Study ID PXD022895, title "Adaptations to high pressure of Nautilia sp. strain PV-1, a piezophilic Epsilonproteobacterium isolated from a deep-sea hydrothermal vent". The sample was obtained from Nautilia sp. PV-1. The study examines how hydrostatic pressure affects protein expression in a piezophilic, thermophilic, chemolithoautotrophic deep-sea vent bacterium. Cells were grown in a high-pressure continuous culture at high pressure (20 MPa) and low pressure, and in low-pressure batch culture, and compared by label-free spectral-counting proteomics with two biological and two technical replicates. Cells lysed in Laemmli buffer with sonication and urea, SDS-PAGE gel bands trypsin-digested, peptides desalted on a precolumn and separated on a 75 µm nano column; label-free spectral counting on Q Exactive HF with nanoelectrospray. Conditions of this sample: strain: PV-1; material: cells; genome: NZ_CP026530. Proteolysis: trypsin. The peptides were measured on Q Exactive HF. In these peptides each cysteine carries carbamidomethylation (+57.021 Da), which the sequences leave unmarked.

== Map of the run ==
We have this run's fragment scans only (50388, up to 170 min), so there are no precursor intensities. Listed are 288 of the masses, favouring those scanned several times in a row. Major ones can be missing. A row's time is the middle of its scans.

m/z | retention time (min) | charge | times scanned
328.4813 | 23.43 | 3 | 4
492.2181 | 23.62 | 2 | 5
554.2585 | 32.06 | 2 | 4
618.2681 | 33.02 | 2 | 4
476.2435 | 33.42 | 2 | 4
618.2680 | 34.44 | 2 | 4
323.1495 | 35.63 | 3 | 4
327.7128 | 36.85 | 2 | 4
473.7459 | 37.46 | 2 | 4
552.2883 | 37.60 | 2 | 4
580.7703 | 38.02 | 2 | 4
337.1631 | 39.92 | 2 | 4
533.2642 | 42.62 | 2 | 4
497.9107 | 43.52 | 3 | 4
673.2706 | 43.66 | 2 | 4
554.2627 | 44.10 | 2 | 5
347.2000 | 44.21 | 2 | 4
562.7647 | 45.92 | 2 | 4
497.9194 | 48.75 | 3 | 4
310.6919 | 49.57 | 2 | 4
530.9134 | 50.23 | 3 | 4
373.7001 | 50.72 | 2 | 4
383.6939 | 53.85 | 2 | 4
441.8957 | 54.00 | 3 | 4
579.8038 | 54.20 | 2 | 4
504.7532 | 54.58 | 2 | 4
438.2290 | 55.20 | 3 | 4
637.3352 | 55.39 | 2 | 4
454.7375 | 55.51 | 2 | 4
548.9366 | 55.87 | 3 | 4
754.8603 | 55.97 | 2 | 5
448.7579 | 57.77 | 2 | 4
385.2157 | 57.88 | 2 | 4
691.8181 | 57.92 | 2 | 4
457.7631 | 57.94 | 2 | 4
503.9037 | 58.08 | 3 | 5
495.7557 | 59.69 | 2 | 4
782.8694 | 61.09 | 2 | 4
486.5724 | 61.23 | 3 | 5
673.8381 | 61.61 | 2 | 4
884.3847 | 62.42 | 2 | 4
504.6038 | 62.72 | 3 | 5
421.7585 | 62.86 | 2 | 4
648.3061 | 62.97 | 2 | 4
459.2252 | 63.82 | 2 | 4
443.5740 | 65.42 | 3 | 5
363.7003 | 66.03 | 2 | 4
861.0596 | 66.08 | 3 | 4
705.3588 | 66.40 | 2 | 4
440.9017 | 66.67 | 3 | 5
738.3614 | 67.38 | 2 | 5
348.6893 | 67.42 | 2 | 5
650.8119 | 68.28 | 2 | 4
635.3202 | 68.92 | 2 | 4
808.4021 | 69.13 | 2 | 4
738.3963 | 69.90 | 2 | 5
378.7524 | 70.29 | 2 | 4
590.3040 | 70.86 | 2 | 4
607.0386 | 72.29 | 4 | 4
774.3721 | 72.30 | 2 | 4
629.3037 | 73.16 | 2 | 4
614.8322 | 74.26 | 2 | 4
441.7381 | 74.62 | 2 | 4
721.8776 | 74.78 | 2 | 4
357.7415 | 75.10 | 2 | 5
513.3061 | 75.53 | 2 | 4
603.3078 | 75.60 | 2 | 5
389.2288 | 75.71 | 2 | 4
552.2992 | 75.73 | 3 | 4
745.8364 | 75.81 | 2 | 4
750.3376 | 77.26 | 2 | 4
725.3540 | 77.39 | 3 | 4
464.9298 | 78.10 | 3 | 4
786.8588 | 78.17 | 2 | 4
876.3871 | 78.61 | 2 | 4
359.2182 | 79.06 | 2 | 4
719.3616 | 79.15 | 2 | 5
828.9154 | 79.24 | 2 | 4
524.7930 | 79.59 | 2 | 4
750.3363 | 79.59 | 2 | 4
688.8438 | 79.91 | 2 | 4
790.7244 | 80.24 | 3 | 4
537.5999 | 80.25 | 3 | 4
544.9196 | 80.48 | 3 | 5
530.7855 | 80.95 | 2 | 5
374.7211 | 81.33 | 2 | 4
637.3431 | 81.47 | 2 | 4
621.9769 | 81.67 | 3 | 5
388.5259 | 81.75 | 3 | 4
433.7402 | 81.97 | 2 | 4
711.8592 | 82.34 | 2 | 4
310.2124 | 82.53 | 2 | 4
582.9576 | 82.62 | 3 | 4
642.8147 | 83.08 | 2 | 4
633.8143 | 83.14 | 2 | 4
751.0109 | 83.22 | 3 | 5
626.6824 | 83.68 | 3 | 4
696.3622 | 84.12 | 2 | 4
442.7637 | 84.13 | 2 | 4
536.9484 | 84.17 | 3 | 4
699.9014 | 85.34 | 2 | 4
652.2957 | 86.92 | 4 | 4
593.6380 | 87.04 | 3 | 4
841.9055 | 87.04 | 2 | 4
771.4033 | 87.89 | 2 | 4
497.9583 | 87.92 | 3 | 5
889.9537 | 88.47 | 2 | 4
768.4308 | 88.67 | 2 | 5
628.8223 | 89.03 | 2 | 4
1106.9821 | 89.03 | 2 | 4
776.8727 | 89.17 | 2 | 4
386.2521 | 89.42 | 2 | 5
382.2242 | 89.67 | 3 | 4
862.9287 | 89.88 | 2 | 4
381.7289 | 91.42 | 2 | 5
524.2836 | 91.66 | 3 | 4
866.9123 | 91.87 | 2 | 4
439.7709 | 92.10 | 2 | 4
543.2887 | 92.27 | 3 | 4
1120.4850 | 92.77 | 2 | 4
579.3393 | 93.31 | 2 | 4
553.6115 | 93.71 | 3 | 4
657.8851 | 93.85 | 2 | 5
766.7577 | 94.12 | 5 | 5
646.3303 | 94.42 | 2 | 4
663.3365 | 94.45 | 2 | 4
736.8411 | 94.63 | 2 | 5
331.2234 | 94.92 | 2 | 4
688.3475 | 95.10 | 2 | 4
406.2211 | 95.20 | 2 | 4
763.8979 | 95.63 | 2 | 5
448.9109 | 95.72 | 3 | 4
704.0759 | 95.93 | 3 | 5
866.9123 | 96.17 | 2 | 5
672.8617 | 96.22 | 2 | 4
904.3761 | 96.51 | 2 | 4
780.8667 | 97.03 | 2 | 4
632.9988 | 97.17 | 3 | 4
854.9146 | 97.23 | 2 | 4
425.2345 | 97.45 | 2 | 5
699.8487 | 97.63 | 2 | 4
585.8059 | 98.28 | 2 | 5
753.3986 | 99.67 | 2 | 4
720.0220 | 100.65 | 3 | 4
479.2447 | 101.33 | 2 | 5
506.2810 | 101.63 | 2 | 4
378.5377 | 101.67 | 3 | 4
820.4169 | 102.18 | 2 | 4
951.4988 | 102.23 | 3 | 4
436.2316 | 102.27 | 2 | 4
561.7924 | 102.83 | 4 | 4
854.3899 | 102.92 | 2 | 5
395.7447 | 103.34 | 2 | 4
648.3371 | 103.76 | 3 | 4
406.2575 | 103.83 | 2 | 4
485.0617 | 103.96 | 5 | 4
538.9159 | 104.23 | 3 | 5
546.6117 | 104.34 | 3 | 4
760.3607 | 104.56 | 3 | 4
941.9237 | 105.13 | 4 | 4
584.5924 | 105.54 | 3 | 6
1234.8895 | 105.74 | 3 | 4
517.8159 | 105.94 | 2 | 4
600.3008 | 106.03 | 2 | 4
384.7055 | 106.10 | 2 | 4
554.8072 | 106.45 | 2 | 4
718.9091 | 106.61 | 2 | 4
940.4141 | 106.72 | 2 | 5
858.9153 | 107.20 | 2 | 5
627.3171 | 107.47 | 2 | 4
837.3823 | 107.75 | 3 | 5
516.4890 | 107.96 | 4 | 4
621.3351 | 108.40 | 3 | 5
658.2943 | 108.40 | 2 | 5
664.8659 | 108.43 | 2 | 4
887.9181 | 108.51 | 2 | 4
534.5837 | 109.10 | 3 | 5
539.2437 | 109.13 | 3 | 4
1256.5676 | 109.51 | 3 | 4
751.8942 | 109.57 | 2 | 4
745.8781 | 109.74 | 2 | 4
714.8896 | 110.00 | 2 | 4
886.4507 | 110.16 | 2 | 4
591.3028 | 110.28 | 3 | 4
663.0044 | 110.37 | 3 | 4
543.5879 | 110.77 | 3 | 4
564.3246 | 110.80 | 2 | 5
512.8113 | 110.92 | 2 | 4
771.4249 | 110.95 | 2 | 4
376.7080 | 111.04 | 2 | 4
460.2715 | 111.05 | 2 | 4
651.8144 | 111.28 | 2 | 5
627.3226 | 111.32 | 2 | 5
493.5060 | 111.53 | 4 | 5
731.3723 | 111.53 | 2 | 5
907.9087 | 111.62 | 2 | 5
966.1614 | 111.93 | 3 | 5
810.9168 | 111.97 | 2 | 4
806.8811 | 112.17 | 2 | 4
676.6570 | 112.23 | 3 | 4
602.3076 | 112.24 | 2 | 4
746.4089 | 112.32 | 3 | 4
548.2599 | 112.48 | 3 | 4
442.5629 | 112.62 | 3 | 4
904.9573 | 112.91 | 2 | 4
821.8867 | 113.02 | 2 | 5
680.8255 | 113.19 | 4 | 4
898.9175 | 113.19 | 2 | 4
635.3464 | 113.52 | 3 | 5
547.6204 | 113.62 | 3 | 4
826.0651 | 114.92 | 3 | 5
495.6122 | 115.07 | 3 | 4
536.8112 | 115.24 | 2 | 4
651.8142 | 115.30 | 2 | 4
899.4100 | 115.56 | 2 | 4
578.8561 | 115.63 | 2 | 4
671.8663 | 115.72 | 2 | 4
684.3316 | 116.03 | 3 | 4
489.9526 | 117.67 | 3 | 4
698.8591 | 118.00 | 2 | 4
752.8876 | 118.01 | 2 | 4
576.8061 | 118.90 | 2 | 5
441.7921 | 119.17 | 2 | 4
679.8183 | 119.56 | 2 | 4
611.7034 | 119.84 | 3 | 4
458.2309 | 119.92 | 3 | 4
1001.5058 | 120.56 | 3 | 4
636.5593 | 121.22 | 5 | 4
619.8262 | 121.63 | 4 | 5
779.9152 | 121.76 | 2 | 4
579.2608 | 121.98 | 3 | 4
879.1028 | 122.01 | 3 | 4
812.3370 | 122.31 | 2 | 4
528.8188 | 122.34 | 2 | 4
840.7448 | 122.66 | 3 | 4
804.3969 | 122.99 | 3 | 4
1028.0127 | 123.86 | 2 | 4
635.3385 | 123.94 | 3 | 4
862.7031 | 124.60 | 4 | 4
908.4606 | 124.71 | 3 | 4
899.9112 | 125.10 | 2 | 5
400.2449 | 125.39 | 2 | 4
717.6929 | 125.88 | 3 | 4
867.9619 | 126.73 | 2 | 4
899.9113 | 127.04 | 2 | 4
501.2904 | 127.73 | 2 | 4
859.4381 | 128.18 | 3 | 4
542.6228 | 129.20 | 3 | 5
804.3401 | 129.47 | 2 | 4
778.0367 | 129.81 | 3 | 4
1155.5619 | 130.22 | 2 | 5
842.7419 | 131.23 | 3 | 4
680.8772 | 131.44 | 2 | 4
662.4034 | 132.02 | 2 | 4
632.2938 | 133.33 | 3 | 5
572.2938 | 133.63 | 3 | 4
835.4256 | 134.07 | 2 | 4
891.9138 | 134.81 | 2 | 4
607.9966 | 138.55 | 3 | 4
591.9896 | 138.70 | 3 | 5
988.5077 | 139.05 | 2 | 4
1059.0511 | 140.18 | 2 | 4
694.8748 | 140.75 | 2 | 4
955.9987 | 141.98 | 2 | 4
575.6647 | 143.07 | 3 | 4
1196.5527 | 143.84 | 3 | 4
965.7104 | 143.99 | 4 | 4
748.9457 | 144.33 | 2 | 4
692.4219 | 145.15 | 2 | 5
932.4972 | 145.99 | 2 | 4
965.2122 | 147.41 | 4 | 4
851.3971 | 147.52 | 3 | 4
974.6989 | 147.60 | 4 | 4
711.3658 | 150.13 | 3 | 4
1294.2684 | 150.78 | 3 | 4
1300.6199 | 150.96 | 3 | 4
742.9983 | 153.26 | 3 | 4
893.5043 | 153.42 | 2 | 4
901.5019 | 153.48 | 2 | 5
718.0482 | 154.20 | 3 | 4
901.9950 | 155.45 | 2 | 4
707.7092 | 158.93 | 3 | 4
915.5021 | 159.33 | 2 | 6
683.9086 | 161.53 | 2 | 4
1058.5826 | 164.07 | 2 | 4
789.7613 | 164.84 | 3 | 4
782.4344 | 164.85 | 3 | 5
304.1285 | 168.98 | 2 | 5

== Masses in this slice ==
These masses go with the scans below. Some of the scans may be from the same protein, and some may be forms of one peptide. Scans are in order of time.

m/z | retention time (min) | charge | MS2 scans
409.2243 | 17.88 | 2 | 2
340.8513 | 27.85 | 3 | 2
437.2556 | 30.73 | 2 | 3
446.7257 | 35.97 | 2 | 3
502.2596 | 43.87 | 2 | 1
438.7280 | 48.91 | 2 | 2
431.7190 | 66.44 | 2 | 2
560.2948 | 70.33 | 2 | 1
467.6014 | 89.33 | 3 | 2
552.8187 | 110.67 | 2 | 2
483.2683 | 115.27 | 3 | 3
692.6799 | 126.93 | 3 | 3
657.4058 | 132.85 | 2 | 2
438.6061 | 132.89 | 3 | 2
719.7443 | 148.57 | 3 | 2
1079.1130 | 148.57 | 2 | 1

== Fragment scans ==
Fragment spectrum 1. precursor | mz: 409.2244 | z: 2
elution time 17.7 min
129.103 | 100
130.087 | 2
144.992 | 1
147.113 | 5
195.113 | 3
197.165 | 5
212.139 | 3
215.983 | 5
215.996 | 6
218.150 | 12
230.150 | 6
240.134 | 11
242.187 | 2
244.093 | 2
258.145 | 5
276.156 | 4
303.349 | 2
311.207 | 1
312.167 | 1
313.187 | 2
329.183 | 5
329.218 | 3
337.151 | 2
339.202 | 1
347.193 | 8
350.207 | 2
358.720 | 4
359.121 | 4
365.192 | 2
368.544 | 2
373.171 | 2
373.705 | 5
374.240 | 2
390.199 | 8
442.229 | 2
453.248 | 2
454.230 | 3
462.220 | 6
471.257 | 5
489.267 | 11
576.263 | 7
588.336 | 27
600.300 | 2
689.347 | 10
Likeliest peptide: KLNDEKA - almost certain
Peak assignments:
y2: 218.15
b2: 242.19
y3-H2O: 329.18
b3-NH3: 339.20
y3: 347.19
int NDE: 359.12
int DEK: 373.17
b4-H2O: 453.25
b4-NH3: 454.23
y4: 462.22
b4: 471.26
y5: 576.26
b5: 600.30
y6: 689.35
Looks chimeric with: TKVVNEK (2+), giving y1 147.11, b2 230.15, y2 276.16, b3 329.22, y3 390.20, y4 489.27, y5 588.34

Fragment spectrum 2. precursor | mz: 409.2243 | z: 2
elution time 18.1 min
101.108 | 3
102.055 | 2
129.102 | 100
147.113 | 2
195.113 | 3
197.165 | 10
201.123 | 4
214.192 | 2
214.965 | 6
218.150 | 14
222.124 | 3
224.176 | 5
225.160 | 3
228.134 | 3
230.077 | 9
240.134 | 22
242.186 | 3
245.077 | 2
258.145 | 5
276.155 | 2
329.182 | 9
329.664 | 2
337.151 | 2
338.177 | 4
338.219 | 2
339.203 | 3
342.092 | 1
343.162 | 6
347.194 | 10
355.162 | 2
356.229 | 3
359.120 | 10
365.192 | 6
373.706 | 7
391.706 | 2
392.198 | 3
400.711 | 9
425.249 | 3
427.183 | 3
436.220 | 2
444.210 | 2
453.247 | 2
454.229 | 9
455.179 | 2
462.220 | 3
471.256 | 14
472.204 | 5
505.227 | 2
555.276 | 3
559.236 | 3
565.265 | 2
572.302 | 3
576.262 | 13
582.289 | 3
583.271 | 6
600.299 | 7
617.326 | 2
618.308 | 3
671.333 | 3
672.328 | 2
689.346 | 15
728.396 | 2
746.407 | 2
The same precursor as scan 1 and at about the same time. The peaks in common include scan 1's b2, b4, b5, y2, y3, y4, y5 and y6.
Likeliest peptide: KLNDEKA - almost certain
Peak assignments:
a1: 101.11
imm E: 102.06
y2-NH3: 201.12
a2: 214.19
y2: 218.15
b2-H2O: 224.18
b2-NH3: 225.16
b2: 242.19
y3-H2O: 329.18
b3-H2O: 338.22
b3-NH3: 339.20
int LND: 343.16
y3: 347.19
b3: 356.23
int NDE: 359.12
parent-NH3²⁺: 400.71
y4-H2O: 444.21
b4-H2O: 453.25
b4-NH3: 454.23
y4: 462.22
b4: 471.26
int LNDE: 472.20
y5-NH3: 559.24
a5: 572.30
y5: 576.26
b5-H2O: 582.29
b5-NH3: 583.27
b5: 600.30
y6-H2O: 671.33
y6: 689.35
b6: 728.40

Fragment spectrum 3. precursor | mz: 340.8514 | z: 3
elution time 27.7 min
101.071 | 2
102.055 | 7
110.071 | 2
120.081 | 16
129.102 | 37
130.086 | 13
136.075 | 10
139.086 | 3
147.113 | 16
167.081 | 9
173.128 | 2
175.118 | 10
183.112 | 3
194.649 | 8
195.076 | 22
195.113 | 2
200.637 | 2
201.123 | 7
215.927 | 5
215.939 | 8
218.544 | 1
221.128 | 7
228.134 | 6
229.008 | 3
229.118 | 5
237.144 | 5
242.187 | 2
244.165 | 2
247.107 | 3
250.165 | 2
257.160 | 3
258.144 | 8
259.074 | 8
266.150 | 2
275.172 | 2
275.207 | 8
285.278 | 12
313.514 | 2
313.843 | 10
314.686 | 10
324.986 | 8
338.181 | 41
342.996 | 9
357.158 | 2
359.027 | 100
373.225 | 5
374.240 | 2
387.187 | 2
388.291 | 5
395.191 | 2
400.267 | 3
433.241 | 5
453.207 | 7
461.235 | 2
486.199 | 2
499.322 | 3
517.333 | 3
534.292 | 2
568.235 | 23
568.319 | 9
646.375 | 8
Likeliest peptide: QM[Oxidation]VEELKK - almost certain
Peak assignments:
a1: 101.07
imm E: 102.06
y1-H2O: 129.10
y1-NH3: 130.09
y1: 147.11
y3²⁺: 194.65
y4-H2O²⁺: 250.17
b2-NH3: 259.07
y2: 275.21
y5-H2O²⁺: 314.69
b3-H2O: 357.16
y6²⁺: 373.23
y3: 388.29
b4-H2O: 486.20
y4-H2O: 499.32
y4: 517.33
y5: 646.38

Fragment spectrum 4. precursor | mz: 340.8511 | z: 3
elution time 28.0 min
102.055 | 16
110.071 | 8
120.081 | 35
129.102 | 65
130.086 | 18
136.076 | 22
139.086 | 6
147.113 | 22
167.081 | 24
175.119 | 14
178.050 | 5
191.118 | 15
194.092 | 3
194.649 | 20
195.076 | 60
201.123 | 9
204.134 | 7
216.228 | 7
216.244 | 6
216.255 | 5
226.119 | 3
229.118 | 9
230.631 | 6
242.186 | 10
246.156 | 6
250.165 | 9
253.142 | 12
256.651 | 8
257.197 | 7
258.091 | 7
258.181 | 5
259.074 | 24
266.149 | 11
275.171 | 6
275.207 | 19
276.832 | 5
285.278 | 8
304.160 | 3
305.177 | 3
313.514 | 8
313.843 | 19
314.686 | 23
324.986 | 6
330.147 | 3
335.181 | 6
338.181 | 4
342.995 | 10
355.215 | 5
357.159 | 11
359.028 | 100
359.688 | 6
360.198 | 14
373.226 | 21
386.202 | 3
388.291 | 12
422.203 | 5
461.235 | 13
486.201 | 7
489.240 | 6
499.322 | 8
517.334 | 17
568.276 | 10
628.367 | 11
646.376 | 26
The same precursor as scan 3 and at about the same time. The peaks in common include scan 3's y1, y2, y3, y3²⁺, y4, y5 and y6²⁺.
Likeliest peptide: QM[Oxidation]VEELKK - almost certain
Peak assignments:
imm E: 102.06
y1-H2O: 129.10
y1-NH3: 130.09
y1: 147.11
y3²⁺: 194.65
y4-H2O²⁺: 250.17
y2-H2O: 257.20
b2-H2O: 258.09
y2-NH3: 258.18
b2-NH3: 259.07
y2: 275.21
y5-H2O²⁺: 314.69
b3-H2O: 357.16
y6²⁺: 373.23
y3: 388.29
b4-H2O: 486.20
y4-H2O: 499.32
y4: 517.33
y5-H2O: 628.37
y5: 646.38

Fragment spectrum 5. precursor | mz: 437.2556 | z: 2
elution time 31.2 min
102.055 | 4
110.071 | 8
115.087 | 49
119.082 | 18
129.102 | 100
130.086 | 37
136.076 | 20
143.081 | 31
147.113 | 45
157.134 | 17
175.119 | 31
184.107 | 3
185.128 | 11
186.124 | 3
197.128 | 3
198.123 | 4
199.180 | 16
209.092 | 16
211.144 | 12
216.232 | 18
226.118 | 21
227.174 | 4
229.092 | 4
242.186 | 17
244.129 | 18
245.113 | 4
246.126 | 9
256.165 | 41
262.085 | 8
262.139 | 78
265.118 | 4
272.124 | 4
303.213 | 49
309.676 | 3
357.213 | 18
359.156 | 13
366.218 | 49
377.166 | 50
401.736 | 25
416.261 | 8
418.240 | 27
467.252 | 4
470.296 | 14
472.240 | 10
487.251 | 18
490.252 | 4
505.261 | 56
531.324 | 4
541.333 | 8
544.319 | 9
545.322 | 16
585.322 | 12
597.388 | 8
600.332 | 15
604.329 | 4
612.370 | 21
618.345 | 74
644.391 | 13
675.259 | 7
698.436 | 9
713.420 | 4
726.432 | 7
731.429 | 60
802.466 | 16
Likeliest peptide: AALLKDDK - almost certain
Peak assignments:
a2: 115.09
y1-H2O: 129.10
y1-NH3: 130.09
b2: 143.08
y1: 147.11
int AL-CO: 157.13
int AL: 185.13
int LL-CO: 199.18
int LL: 227.17
int LK: 242.19
y2-H2O: 244.13
y2-NH3: 245.11
b3: 256.17
y2: 262.14
y5²⁺: 309.68
y6-H2O²⁺: 357.21
y3-H2O: 359.16
y6²⁺: 366.22
y3: 377.17
y7²⁺: 401.74
int LLKD: 470.30
int LKDD: 472.24
y4-H2O: 487.25
y4: 505.26
y5-H2O: 600.33
b6: 612.37
y5: 618.35
y6-H2O: 713.42
y6: 731.43
y7: 802.47

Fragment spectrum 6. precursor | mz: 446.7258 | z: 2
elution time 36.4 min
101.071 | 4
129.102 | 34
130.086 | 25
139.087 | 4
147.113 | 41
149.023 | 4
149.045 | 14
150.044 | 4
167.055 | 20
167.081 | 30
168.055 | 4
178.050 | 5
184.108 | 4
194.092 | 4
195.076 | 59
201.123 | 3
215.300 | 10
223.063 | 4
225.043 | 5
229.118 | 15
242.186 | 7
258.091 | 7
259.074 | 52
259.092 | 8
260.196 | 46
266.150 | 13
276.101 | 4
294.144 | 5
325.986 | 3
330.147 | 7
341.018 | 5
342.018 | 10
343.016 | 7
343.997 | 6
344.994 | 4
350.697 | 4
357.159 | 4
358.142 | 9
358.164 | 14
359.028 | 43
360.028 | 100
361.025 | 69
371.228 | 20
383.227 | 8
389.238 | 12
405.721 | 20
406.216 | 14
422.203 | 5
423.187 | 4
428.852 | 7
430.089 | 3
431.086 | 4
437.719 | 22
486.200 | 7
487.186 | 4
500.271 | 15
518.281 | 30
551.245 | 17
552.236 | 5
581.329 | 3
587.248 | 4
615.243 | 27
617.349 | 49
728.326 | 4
Compared with scan 4, this peptide measures about 128.09 Da lighter. The peaks in common include scan 4's y1. Moved by the same mass: scan 4's y3 to 260.20 (y2 here), y4 to 389.24 (y3 here), y5 to 518.28 (y4 here).
Likeliest peptide: QM[Oxidation]VEELK - almost certain
Peak assignments:
a1: 101.07
y1-H2O: 129.10
y1-NH3: 130.09
y1: 147.11
y2-H2O: 242.19
b2-H2O: 258.09
b2-NH3: 259.07
y2: 260.20
b2: 276.10
b3-H2O: 357.16
b3-NH3: 358.14
y3-H2O: 371.23
y3: 389.24
parent-H2O²⁺: 437.72
b4-H2O: 486.20
b4-NH3: 487.19
y4-H2O: 500.27
y4: 518.28
b5-H2O: 615.24
y5: 617.35
b6-H2O: 728.33

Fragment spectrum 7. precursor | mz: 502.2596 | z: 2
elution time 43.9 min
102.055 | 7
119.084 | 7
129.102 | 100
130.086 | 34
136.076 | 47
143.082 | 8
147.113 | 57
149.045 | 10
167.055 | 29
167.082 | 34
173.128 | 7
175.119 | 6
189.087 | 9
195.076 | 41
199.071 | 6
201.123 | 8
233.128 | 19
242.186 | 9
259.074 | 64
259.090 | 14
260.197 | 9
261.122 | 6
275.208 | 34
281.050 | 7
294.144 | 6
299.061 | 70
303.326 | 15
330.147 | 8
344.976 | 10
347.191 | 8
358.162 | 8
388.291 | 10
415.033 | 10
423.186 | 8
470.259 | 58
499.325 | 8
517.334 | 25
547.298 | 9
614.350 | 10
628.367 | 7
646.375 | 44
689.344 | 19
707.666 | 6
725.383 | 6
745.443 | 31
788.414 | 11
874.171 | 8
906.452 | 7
Against scan 4, the neutral mass is about 17.03 Da lighter. The peaks in common include that scan's y1, y2, y3, y4 and y5.
Likeliest peptide: [Gln->pyro-Glu]-QM[Oxidation]VEELKK - almost certain
Peak assignments:
imm E: 102.06
y1-H2O: 129.10
y1-NH3: 130.09
y1: 147.11
b2-CH4SO: 195.08
b2: 259.07
y2: 275.21
b3-CH4SO: 294.14
a3: 330.15
int VEE: 358.16
y3: 388.29
b4-CH4SO: 423.19
parent-CH4SO²⁺: 470.26
y4-H2O: 499.33
y4: 517.33
y5-H2O: 628.37
y5: 646.38
y6: 745.44

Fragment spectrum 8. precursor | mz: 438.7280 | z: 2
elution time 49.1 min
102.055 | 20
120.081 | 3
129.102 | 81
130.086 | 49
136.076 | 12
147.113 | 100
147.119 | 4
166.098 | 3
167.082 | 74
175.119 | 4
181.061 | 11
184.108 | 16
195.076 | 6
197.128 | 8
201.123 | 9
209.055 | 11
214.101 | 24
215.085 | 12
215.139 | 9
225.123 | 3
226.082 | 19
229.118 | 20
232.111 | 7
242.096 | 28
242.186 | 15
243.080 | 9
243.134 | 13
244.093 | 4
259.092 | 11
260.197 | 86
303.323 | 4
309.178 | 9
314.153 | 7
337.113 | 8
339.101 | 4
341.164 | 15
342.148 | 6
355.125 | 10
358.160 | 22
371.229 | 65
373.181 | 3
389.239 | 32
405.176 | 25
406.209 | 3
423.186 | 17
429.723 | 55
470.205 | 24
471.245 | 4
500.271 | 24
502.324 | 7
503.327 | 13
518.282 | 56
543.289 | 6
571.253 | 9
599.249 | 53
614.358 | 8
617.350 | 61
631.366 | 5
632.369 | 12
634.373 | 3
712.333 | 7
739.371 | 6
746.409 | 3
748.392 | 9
Relative to scan 6, this peptide measures about 16.00 Da lighter. The peaks in common include scan 6's y1, y2, y3, y4 and y5.
Likeliest peptide: QMVEELK - almost certain
Peak assignments:
imm E: 102.06
y1-H2O: 129.10
y1-NH3: 130.09
y1: 147.11
int VE-CO: 201.12
int EL-CO: 215.14
int EL-H2O: 225.12
int VE: 229.12
a2: 232.11
b2-H2O: 242.10
y2-H2O: 242.19
b2-NH3: 243.08
int EL: 243.13
int EE: 259.09
y2: 260.20
y5²⁺: 309.18
b3-H2O: 341.16
b3-NH3: 342.15
int VEE: 358.16
y3-H2O: 371.23
y3: 389.24
parent-H2O²⁺: 429.72
b4-H2O: 470.21
int VEEL: 471.25
y4-H2O: 500.27
y4: 518.28
b5-H2O: 599.25
y5: 617.35
b6-H2O: 712.33
y6: 748.39

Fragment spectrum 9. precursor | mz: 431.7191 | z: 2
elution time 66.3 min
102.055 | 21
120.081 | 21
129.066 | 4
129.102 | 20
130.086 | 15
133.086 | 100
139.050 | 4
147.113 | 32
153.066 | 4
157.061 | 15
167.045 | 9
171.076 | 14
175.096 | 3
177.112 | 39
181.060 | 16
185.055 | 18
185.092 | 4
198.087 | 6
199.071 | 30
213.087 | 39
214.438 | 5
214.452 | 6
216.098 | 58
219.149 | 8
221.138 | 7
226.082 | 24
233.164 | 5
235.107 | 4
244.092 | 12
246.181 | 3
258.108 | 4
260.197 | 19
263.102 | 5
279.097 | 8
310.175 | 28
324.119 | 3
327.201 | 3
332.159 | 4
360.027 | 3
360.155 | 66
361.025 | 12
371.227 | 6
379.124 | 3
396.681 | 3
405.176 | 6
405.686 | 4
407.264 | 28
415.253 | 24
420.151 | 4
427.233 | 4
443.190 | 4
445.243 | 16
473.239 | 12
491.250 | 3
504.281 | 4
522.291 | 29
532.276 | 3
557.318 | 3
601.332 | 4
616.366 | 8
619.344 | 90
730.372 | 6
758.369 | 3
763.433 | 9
Likeliest peptide: NEPDFLK - almost certain
Peak assignments:
imm E: 102.06
imm F: 120.08
y1-H2O: 129.10
y1-NH3: 130.09
y1: 147.11
a2: 216.10
b2-H2O: 226.08
b2: 244.09
y2: 260.20
y5²⁺: 310.18
b3-NH3: 324.12
int PDF: 360.16
y3: 407.26
int PDFL: 473.24
y4-H2O: 504.28
y4: 522.29
y5-H2O: 601.33
y5: 619.34
y6-H2O: 730.37

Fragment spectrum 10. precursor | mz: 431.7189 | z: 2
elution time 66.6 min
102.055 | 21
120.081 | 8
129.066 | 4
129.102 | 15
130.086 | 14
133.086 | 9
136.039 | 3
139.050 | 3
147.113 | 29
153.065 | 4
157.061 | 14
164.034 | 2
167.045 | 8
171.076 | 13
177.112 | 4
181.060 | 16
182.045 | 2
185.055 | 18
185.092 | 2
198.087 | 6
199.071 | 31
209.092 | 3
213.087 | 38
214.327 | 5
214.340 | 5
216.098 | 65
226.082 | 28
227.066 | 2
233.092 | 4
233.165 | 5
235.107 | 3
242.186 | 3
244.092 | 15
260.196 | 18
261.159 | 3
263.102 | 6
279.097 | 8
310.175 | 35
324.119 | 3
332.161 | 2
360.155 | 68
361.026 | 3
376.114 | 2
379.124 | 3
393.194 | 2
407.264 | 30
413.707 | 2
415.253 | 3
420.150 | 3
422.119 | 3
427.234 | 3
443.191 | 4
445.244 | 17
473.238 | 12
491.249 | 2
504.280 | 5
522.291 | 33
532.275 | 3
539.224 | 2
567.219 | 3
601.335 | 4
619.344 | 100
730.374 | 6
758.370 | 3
The same precursor as scan 9 and at about the same time. The peaks in common include scan 9's b2, y1, y2, y3, y4, y5 and y5²⁺.
Likeliest peptide: NEPDFLK - almost certain
Peak assignments:
imm E: 102.06
imm F: 120.08
y1-H2O: 129.10
y1-NH3: 130.09
y1: 147.11
int PD-CO: 185.09
int PD: 213.09
a2: 216.10
b2-H2O: 226.08
b2-NH3: 227.07
int FL-CO: 233.17
int DF-CO: 235.11
y2-H2O: 242.19
b2: 244.09
y2: 260.20
int FL: 261.16
int DF: 263.10
y5²⁺: 310.18
b3-NH3: 324.12
int PDF: 360.16
y3: 407.26
int PDFL: 473.24
y4-H2O: 504.28
y4: 522.29
y5-H2O: 601.34
y5: 619.34
y6-H2O: 730.37

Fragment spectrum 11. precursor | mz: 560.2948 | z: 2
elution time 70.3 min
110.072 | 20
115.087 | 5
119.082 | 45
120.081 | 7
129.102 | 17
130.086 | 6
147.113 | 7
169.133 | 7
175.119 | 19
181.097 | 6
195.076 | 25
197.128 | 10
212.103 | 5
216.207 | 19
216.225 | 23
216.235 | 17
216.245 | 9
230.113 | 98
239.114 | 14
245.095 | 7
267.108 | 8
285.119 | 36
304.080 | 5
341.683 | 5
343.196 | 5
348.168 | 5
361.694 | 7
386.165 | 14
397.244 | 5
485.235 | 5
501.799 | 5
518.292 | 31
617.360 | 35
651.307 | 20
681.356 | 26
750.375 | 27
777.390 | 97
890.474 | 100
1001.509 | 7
Likeliest peptide: TQICVTIER - almost certain
Peak assignments:
y1: 175.12
b2-H2O: 212.10
b2: 230.11
b3: 343.20
y4: 518.29
y5: 617.36
y6: 777.39
y7: 890.47
y8-NH3: 1001.51

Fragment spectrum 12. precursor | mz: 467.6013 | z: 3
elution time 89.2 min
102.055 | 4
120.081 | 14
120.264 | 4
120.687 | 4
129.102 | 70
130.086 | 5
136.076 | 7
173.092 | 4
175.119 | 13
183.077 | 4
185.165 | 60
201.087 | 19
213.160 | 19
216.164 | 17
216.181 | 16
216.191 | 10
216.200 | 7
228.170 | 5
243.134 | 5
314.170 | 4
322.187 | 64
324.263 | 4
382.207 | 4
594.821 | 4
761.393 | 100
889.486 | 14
Likeliest peptide: VIEAVKPLNDFR - highly likely
Peak assignments:
imm E: 102.06
imm F: 120.08
int EA-CO: 173.09
y1: 175.12
int EA-H2O: 183.08
a2: 185.17
int EA: 201.09
b2: 213.16
int VK: 228.17
int IE: 243.13
int IEA: 314.17
y2: 322.19
y10²⁺: 594.82
y6: 761.39
y7: 889.49

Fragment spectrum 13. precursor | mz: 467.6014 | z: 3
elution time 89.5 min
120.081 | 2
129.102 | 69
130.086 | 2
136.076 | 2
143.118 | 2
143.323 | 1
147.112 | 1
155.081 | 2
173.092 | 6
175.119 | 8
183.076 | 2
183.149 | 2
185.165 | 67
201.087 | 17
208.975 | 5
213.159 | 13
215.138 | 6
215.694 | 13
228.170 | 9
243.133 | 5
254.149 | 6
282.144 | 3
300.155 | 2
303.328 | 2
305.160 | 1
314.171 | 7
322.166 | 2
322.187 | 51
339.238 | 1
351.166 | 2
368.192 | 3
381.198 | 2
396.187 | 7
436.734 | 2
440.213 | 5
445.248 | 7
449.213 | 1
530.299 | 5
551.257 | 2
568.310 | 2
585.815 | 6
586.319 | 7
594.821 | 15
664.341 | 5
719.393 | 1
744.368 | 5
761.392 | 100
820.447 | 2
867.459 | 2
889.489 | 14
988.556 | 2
The same precursor as scan 12 and at about the same time. Recurring here: that scan's b2, y1, y2, y6, y7 and y10²⁺.
Likeliest peptide: VIEAVKPLNDFR - almost certain
Peak assignments:
imm F: 120.08
int EA-CO: 173.09
y1: 175.12
int EA-H2O: 183.08
a2: 185.17
int EA: 201.09
b2: 213.16
int IE-CO: 215.14
int VK: 228.17
int IE: 243.13
int EAV-H2O: 282.14
int EAV: 300.16
y2-NH3: 305.16
int IEA: 314.17
y2: 322.19
int KPL: 339.24
y6²⁺: 381.20
y7-NH3²⁺: 436.73
int PLND: 440.21
y7²⁺: 445.25
y9²⁺: 530.30
y4: 551.26
y10-H2O²⁺: 585.82
y10-H2O²⁺ iso1: 586.32
y10²⁺: 594.82
y5: 664.34
y6-NH3: 744.37
y6: 761.39
y7: 889.49
y8: 988.56

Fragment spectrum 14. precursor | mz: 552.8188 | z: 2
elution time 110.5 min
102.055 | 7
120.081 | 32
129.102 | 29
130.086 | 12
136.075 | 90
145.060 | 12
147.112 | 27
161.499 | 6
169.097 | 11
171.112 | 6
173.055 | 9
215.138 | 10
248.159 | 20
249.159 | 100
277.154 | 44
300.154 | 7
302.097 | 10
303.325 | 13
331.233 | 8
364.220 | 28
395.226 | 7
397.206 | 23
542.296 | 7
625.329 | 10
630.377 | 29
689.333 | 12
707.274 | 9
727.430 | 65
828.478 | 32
Likeliest peptide: YITPALDLAK - almost certain
Peak assignments:
y1-H2O: 129.10
y1-NH3: 130.09
imm Y: 136.08
y1: 147.11
int PA: 169.10
int IT: 215.14
a2: 249.16
b2: 277.15
int ALD: 300.15
y3: 331.23
y7²⁺: 364.22
int PALD: 397.21
y6: 630.38
y7: 727.43
y8: 828.48

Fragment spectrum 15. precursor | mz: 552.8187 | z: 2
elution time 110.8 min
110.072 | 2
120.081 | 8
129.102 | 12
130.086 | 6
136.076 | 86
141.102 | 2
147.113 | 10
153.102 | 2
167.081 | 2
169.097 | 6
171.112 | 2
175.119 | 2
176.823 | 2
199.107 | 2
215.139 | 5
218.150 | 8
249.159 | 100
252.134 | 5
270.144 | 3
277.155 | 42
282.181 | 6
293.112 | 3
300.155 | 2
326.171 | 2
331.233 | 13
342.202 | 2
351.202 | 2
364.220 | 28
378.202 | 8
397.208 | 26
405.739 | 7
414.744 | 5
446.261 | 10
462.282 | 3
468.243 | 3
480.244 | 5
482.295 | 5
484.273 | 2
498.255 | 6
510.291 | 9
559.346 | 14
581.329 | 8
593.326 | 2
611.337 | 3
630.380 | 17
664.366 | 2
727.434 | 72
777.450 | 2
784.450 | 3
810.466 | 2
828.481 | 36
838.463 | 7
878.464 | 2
Same precursor as scan 14 and at about the same time. The peaks in common include scan 14's b2, y1, y3, y6, y7, y7²⁺ and y8.
Likeliest peptide: YITPALDLAK - almost certain
Peak assignments:
y1-H2O: 129.10
y1-NH3: 130.09
imm Y: 136.08
int PA-CO: 141.10
y1: 147.11
int PA: 169.10
int TP-CO: 171.11
int TP: 199.11
int IT: 215.14
y2: 218.15
a2: 249.16
int TPA-H2O: 252.13
int TPA: 270.14
b2: 277.16
int PAL: 282.18
int ALD: 300.16
y3: 331.23
int LDL: 342.20
y7²⁺: 364.22
b3: 378.20
int PALD: 397.21
y8-H2O²⁺: 405.74
y8²⁺: 414.74
y4: 446.26
y9-H2O²⁺: 462.28
int PALDL: 510.29
y5: 559.35
int PALDLA: 581.33
y6: 630.38
y7: 727.43
y8-H2O: 810.47
y8: 828.48

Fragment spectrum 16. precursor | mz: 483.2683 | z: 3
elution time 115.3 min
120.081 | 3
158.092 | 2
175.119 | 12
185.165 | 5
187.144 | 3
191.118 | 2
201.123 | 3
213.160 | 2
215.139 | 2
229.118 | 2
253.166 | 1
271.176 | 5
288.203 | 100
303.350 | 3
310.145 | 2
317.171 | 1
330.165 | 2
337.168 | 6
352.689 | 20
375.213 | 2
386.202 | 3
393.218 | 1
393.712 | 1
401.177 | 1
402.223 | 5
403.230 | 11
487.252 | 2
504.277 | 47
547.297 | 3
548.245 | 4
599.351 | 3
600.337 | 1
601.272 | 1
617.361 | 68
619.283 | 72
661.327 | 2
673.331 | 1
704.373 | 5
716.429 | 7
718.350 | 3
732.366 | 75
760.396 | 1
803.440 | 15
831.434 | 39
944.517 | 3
Likeliest peptide: unknown

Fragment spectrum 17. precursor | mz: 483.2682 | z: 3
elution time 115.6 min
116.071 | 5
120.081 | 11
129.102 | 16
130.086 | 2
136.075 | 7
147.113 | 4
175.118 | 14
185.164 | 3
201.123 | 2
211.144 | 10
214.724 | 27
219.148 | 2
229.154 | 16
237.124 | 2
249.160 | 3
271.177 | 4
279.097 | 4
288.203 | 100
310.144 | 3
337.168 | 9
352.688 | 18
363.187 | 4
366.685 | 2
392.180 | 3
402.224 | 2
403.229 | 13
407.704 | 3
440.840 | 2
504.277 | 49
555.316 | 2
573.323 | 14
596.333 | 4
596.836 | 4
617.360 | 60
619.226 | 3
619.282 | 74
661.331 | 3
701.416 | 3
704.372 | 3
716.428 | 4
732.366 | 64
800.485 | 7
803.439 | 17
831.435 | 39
Likeliest peptide: AFRD[Methyl]DLVITDLR - less likely; or AFRDD[Methyl]LVITDLR - less likely; or AFR[Methyl]DDLVITDLR - less likely
Same sequence; the site is what is uncertain.
Peak assignments for the leading candidate:
imm F: 120.08
y1: 175.12
y2-NH3: 271.18
y2: 288.20
b5²⁺: 310.14
b6²⁺: 366.69
y3: 403.23
b7-NH3²⁺: 407.70
y4: 504.28
y5: 617.36
b5: 619.28
a6: 704.37
y6: 716.43
b6: 732.37
a7: 803.44
b7: 831.44

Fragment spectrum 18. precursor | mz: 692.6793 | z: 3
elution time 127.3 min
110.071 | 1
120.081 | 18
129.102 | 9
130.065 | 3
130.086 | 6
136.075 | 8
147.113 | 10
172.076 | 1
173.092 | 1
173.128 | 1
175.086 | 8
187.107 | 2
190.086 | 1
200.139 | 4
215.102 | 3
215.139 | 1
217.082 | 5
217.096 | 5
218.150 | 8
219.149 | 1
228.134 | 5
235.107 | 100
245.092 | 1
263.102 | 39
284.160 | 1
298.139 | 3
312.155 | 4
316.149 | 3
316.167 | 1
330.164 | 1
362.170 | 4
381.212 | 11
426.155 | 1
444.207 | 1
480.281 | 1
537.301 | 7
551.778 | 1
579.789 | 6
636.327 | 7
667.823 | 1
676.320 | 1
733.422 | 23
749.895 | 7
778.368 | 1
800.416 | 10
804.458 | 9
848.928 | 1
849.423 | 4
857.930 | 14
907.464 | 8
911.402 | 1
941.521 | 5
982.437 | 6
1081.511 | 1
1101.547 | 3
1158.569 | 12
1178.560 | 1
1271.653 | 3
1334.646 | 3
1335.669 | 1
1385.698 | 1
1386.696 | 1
Likeliest peptide: DFVDTLNLGCHAPVGVYAK - almost certain
Peak assignments:
imm H: 110.07
imm F: 120.08
y1-H2O: 129.10
y1-NH3: 130.09
imm Y: 136.08
y1: 147.11
int VD-CO: 187.11
y2-H2O: 200.14
int VD: 215.10
int TL: 215.14
int DT: 217.08
y2: 218.15
int LN: 228.13
a2: 235.11
b2-H2O: 245.09
b2: 263.10
int VDT-H2O: 298.14
int DTL-H2O: 312.16
int VDT: 316.15
int DTL: 330.16
b3: 362.17
y3: 381.21
int GCHA: 426.16
int DTLN: 444.21
y4: 480.28
y5: 537.30
y11²⁺: 579.79
y12²⁺: 636.33
y7: 733.42
y14²⁺: 749.90
y15²⁺: 800.42
y8: 804.46
y16-H2O²⁺: 848.93
y16-NH3²⁺: 849.42
y16²⁺: 857.93
y17²⁺: 907.46
y9: 941.52
y10: 1101.55
y11: 1158.57
y12: 1271.65
y13: 1385.70
y13 iso1: 1386.70

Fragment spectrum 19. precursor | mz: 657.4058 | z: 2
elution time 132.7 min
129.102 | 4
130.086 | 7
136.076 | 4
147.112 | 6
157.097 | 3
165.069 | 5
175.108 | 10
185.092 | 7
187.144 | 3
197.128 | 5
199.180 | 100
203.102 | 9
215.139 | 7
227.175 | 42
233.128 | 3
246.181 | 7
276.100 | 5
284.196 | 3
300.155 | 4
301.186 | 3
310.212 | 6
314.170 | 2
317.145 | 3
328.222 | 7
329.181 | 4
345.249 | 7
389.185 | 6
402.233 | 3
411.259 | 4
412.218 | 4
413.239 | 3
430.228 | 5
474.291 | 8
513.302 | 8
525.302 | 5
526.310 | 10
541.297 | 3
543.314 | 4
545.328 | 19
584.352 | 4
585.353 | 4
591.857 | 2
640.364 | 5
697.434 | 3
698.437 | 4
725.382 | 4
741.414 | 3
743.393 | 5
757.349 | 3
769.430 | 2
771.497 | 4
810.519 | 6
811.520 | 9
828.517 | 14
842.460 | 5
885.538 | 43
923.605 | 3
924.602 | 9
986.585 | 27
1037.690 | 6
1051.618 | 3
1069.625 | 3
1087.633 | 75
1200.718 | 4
Likeliest peptide: IITTGGIIAEVVK - almost certain
Peak assignments:
y1-H2O: 129.10
y1-NH3: 130.09
y1: 147.11
int TT-CO: 175.11
int TT-H2O: 185.09
int IT-CO: 187.14
int IT-H2O: 197.13
a2: 199.18
int TT: 203.10
int IT: 215.14
b2: 227.18
y2: 246.18
int GII: 284.20
int AEV: 300.16
b3-H2O: 310.21
int IAE: 314.17
int TTGG: 317.15
b3: 328.22
int TGGI: 329.18
y3: 345.25
b4-H2O: 411.26
int IAEV: 413.24
y4: 474.29
b6-H2O: 525.30
b6: 543.31
y5: 545.33
y12-H2O²⁺: 591.86
y7: 771.50
y8: 828.52
y9: 885.54
y10: 986.59
y11-H2O: 1069.63
y11: 1087.63
y12: 1200.72
Looks chimeric with: M[Oxidation]QLIILPQALR (2+), giving b2 276.10, b3 389.19, y5 584.35, y6 697.43, y7 810.52, y8 923.61

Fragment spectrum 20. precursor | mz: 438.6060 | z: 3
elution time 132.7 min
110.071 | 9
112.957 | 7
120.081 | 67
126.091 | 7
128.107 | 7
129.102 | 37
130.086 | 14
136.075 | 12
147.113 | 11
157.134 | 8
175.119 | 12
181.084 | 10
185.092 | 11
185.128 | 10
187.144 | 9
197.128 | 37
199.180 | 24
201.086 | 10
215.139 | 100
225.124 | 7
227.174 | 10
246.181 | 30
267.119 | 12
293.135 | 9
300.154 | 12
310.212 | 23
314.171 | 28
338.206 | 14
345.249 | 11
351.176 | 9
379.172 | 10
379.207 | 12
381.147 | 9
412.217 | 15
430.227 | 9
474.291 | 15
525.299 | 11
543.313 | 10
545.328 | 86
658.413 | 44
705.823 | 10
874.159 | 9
Same neutral mass as scan 19, in a different charge state and at about the same time. Recurring here: that scan's b2, b6, y1, y2, y3, y4 and y5.
Likeliest peptide: IITTGGIIAEVVK - almost certain
Peak assignments:
y1-H2O: 129.10
y1-NH3: 130.09
y1: 147.11
a2: 199.18
b2: 227.17
y2: 246.18
int AEV: 300.15
b3-H2O: 310.21
int IAE: 314.17
y3: 345.25
y4: 474.29
b6-H2O: 525.30
b6: 543.31
y5: 545.33
y6: 658.41

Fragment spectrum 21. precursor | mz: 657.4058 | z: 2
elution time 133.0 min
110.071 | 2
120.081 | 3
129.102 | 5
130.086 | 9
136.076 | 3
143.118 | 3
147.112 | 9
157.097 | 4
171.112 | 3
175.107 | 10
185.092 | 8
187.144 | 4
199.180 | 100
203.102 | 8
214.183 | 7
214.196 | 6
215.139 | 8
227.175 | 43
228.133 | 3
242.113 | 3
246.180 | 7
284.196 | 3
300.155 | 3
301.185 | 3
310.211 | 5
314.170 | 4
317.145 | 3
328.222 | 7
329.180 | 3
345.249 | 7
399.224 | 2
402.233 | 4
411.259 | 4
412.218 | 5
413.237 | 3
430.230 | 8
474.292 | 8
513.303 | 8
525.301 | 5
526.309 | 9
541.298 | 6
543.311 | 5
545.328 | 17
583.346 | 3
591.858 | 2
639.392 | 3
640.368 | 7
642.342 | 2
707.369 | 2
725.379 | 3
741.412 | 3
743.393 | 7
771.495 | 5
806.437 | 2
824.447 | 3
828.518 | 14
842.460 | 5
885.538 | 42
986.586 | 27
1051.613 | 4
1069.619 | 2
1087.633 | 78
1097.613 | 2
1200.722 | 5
Same precursor as scan 19 and at about the same time. Shared peaks include that scan's y4, y5, y7, y8, y9, y10, y11 and y12.
Likeliest peptide: IITTGGIIAEVVK - almost certain
Peak assignments:
y1-H2O: 129.10
y1-NH3: 130.09
int GI-CO: 143.12
y1: 147.11
int GI: 171.11
int TT-CO: 175.11
int TT-H2O: 185.09
int IT-CO: 187.14
a2: 199.18
int TT: 203.10
int IT: 215.14
b2: 227.18
int GGI: 228.13
y2: 246.18
int GII: 284.20
int AEV: 300.16
b3-H2O: 310.21
int IAE: 314.17
int TTGG: 317.15
b3: 328.22
int TGGI: 329.18
y3: 345.25
int AEVV: 399.22
b4-H2O: 411.26
int IAEV: 413.24
y4: 474.29
b6-H2O: 525.30
b6: 543.31
y5: 545.33
y12-H2O²⁺: 591.86
y7: 771.50
y8: 828.52
y9: 885.54
y10: 986.59
y11-H2O: 1069.62
y11: 1087.63
y12: 1200.72

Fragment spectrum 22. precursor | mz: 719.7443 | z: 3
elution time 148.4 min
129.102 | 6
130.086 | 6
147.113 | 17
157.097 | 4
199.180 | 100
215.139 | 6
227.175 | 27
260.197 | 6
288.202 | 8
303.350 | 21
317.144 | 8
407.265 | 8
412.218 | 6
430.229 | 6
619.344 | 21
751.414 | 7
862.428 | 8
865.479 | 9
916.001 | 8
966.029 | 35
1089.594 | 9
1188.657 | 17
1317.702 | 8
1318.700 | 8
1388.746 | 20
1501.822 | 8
Compared with scan 19, this peptide measures about 843.41 Da heavier. The peaks in common include that scan's b2 and y1. Shifted by that mass: scan 19's y2 to 1089.59 (y9 here), y3 to 1188.66 (y10 here), y4 to 1317.70 (y11 here), y5 to 1388.75 (y12 here).
Likeliest peptide: IITTGGIIAEVVKNEPDFLK - almost certain
Peak assignments:
y1-H2O: 129.10
y1-NH3: 130.09
y1: 147.11
a2: 199.18
int IT: 215.14
b2: 227.18
y2: 260.20
int TTGG: 317.14
y3: 407.27
y5: 619.34
y13²⁺: 751.41
y7: 862.43
y18²⁺: 966.03
y9: 1089.59
y10: 1188.66
y11: 1317.70
y11 iso1: 1318.70
y12: 1388.75
y13: 1501.82

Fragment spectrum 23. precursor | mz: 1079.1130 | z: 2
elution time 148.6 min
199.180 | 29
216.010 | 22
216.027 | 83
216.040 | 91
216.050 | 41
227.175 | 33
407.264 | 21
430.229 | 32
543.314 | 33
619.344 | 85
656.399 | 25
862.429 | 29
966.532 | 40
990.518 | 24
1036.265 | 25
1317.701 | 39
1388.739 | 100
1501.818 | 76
The same neutral mass as scan 22, at another charge and at about the same time. Recurring here: scan 22's b2, y3, y5, y7, y11, y12 and y13.
Likeliest peptide: IITTGGIIAEVVKNEPDFLK - highly likely
Peak assignments:
a2: 199.18
b2: 227.18
y3: 407.26
b6: 543.31
y5: 619.34
b7: 656.40
y7: 862.43
y8: 990.52
y11: 1317.70
y12: 1388.74
y13: 1501.82

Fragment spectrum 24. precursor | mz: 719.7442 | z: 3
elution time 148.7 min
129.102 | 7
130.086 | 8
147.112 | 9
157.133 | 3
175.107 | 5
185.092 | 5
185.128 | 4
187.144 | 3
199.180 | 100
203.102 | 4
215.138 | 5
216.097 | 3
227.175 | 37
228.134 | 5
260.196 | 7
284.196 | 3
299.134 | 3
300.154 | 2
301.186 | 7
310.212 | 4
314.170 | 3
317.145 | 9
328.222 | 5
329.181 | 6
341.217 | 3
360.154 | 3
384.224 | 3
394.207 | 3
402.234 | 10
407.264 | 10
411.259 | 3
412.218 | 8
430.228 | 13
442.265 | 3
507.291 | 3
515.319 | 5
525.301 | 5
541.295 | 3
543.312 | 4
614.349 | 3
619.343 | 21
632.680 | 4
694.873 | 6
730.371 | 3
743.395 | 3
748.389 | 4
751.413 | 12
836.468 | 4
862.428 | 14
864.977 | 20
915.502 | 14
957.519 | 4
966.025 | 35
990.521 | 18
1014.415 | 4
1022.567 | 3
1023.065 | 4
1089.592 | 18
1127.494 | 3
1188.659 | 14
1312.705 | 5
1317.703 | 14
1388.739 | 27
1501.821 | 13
Same precursor as scan 22 and at about the same time. Shared peaks include that scan's y7, y9, y10, y11, y12, y13, y13²⁺ and y18²⁺.
Likeliest peptide: IITTGGIIAEVVKNEPDFLK - almost certain
Peak assignments:
y1-H2O: 129.10
y1-NH3: 130.09
y1: 147.11
int IA-CO: 157.13
int TT-CO: 175.11
int TT-H2O: 185.09
int IA: 185.13
int IT-CO: 187.14
a2: 199.18
int TT: 203.10
int IT: 215.14
int TGG: 216.10
b2: 227.18
int GGI: 228.13
y2: 260.20
int GII: 284.20
int AEV: 300.15
b3-H2O: 310.21
int IAE: 314.17
int TTGG: 317.15
b3: 328.22
int TGGI: 329.18
int GGII: 341.22
int PDF: 360.15
y3: 407.26
b4-H2O: 411.26
a6: 515.32
b6-H2O: 525.30
b6: 543.31
y5: 619.34
y12²⁺: 694.87
y6-H2O: 730.37
y6: 748.39
y13²⁺: 751.41
y15²⁺: 836.47
y7: 862.43
y16²⁺: 864.98
y17²⁺: 915.50
y18-NH3²⁺: 957.52
y18²⁺: 966.03
y8: 990.52
y19²⁺: 1022.57
y19²⁺ iso1: 1023.07
y9: 1089.59
y10: 1188.66
y11: 1317.70
y12: 1388.74
y13: 1501.82

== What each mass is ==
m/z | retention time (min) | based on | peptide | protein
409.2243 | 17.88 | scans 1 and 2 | KLNDEKA | yajC
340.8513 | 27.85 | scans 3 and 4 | QM[Oxidation]VEELKK | yajC
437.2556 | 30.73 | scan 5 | AALLKDDK | hemC
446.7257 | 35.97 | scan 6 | QM[Oxidation]VEELK | yajC
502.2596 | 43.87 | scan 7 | [Gln->pyro-Glu]-QM[Oxidation]VEELKK | yajC
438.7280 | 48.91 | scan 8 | QMVEELK | yajC
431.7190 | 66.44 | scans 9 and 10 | NEPDFLK | yajC
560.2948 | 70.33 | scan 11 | TQICVTIER | hemC
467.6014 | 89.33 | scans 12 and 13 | VIEAVKPLNDFR | hemC
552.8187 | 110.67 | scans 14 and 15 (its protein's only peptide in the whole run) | YITPALDLAK | Uncharacterized protein (B9LA87) (rests on one peptide)
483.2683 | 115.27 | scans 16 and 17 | AFRD[Methyl]DLVITDLR (site uncertain) | hemC
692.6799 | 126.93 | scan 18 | DFVDTLNLGCHAPVGVYAK | hemC
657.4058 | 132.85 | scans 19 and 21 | IITTGGIIAEVVK | yajC
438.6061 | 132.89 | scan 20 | IITTGGIIAEVVK | yajC
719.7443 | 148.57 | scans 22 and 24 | IITTGGIIAEVVKNEPDFLK | yajC
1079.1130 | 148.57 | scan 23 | IITTGGIIAEVVKNEPDFLK | yajC

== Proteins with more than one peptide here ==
- Scans 1, 2, 3, 4, 6, 7, 8, 9, 10, 19, 20, 21, 22, 23 and 24: 6 peptides of Sec translocon accessory complex subunit YajC (yajC, B9L683, Nautilia profundicola). These scans cover residues 47-54, 58-77 and 96-102 of its 102 residues.
- Scans 5, 11, 12, 13, 17 and 18: 5 peptides of Porphobilinogen deaminase (hemC, B9L8M3, Nautilia profundicola). These scans cover residues 134-145, 209-248 and 259-266 of its 291 residues.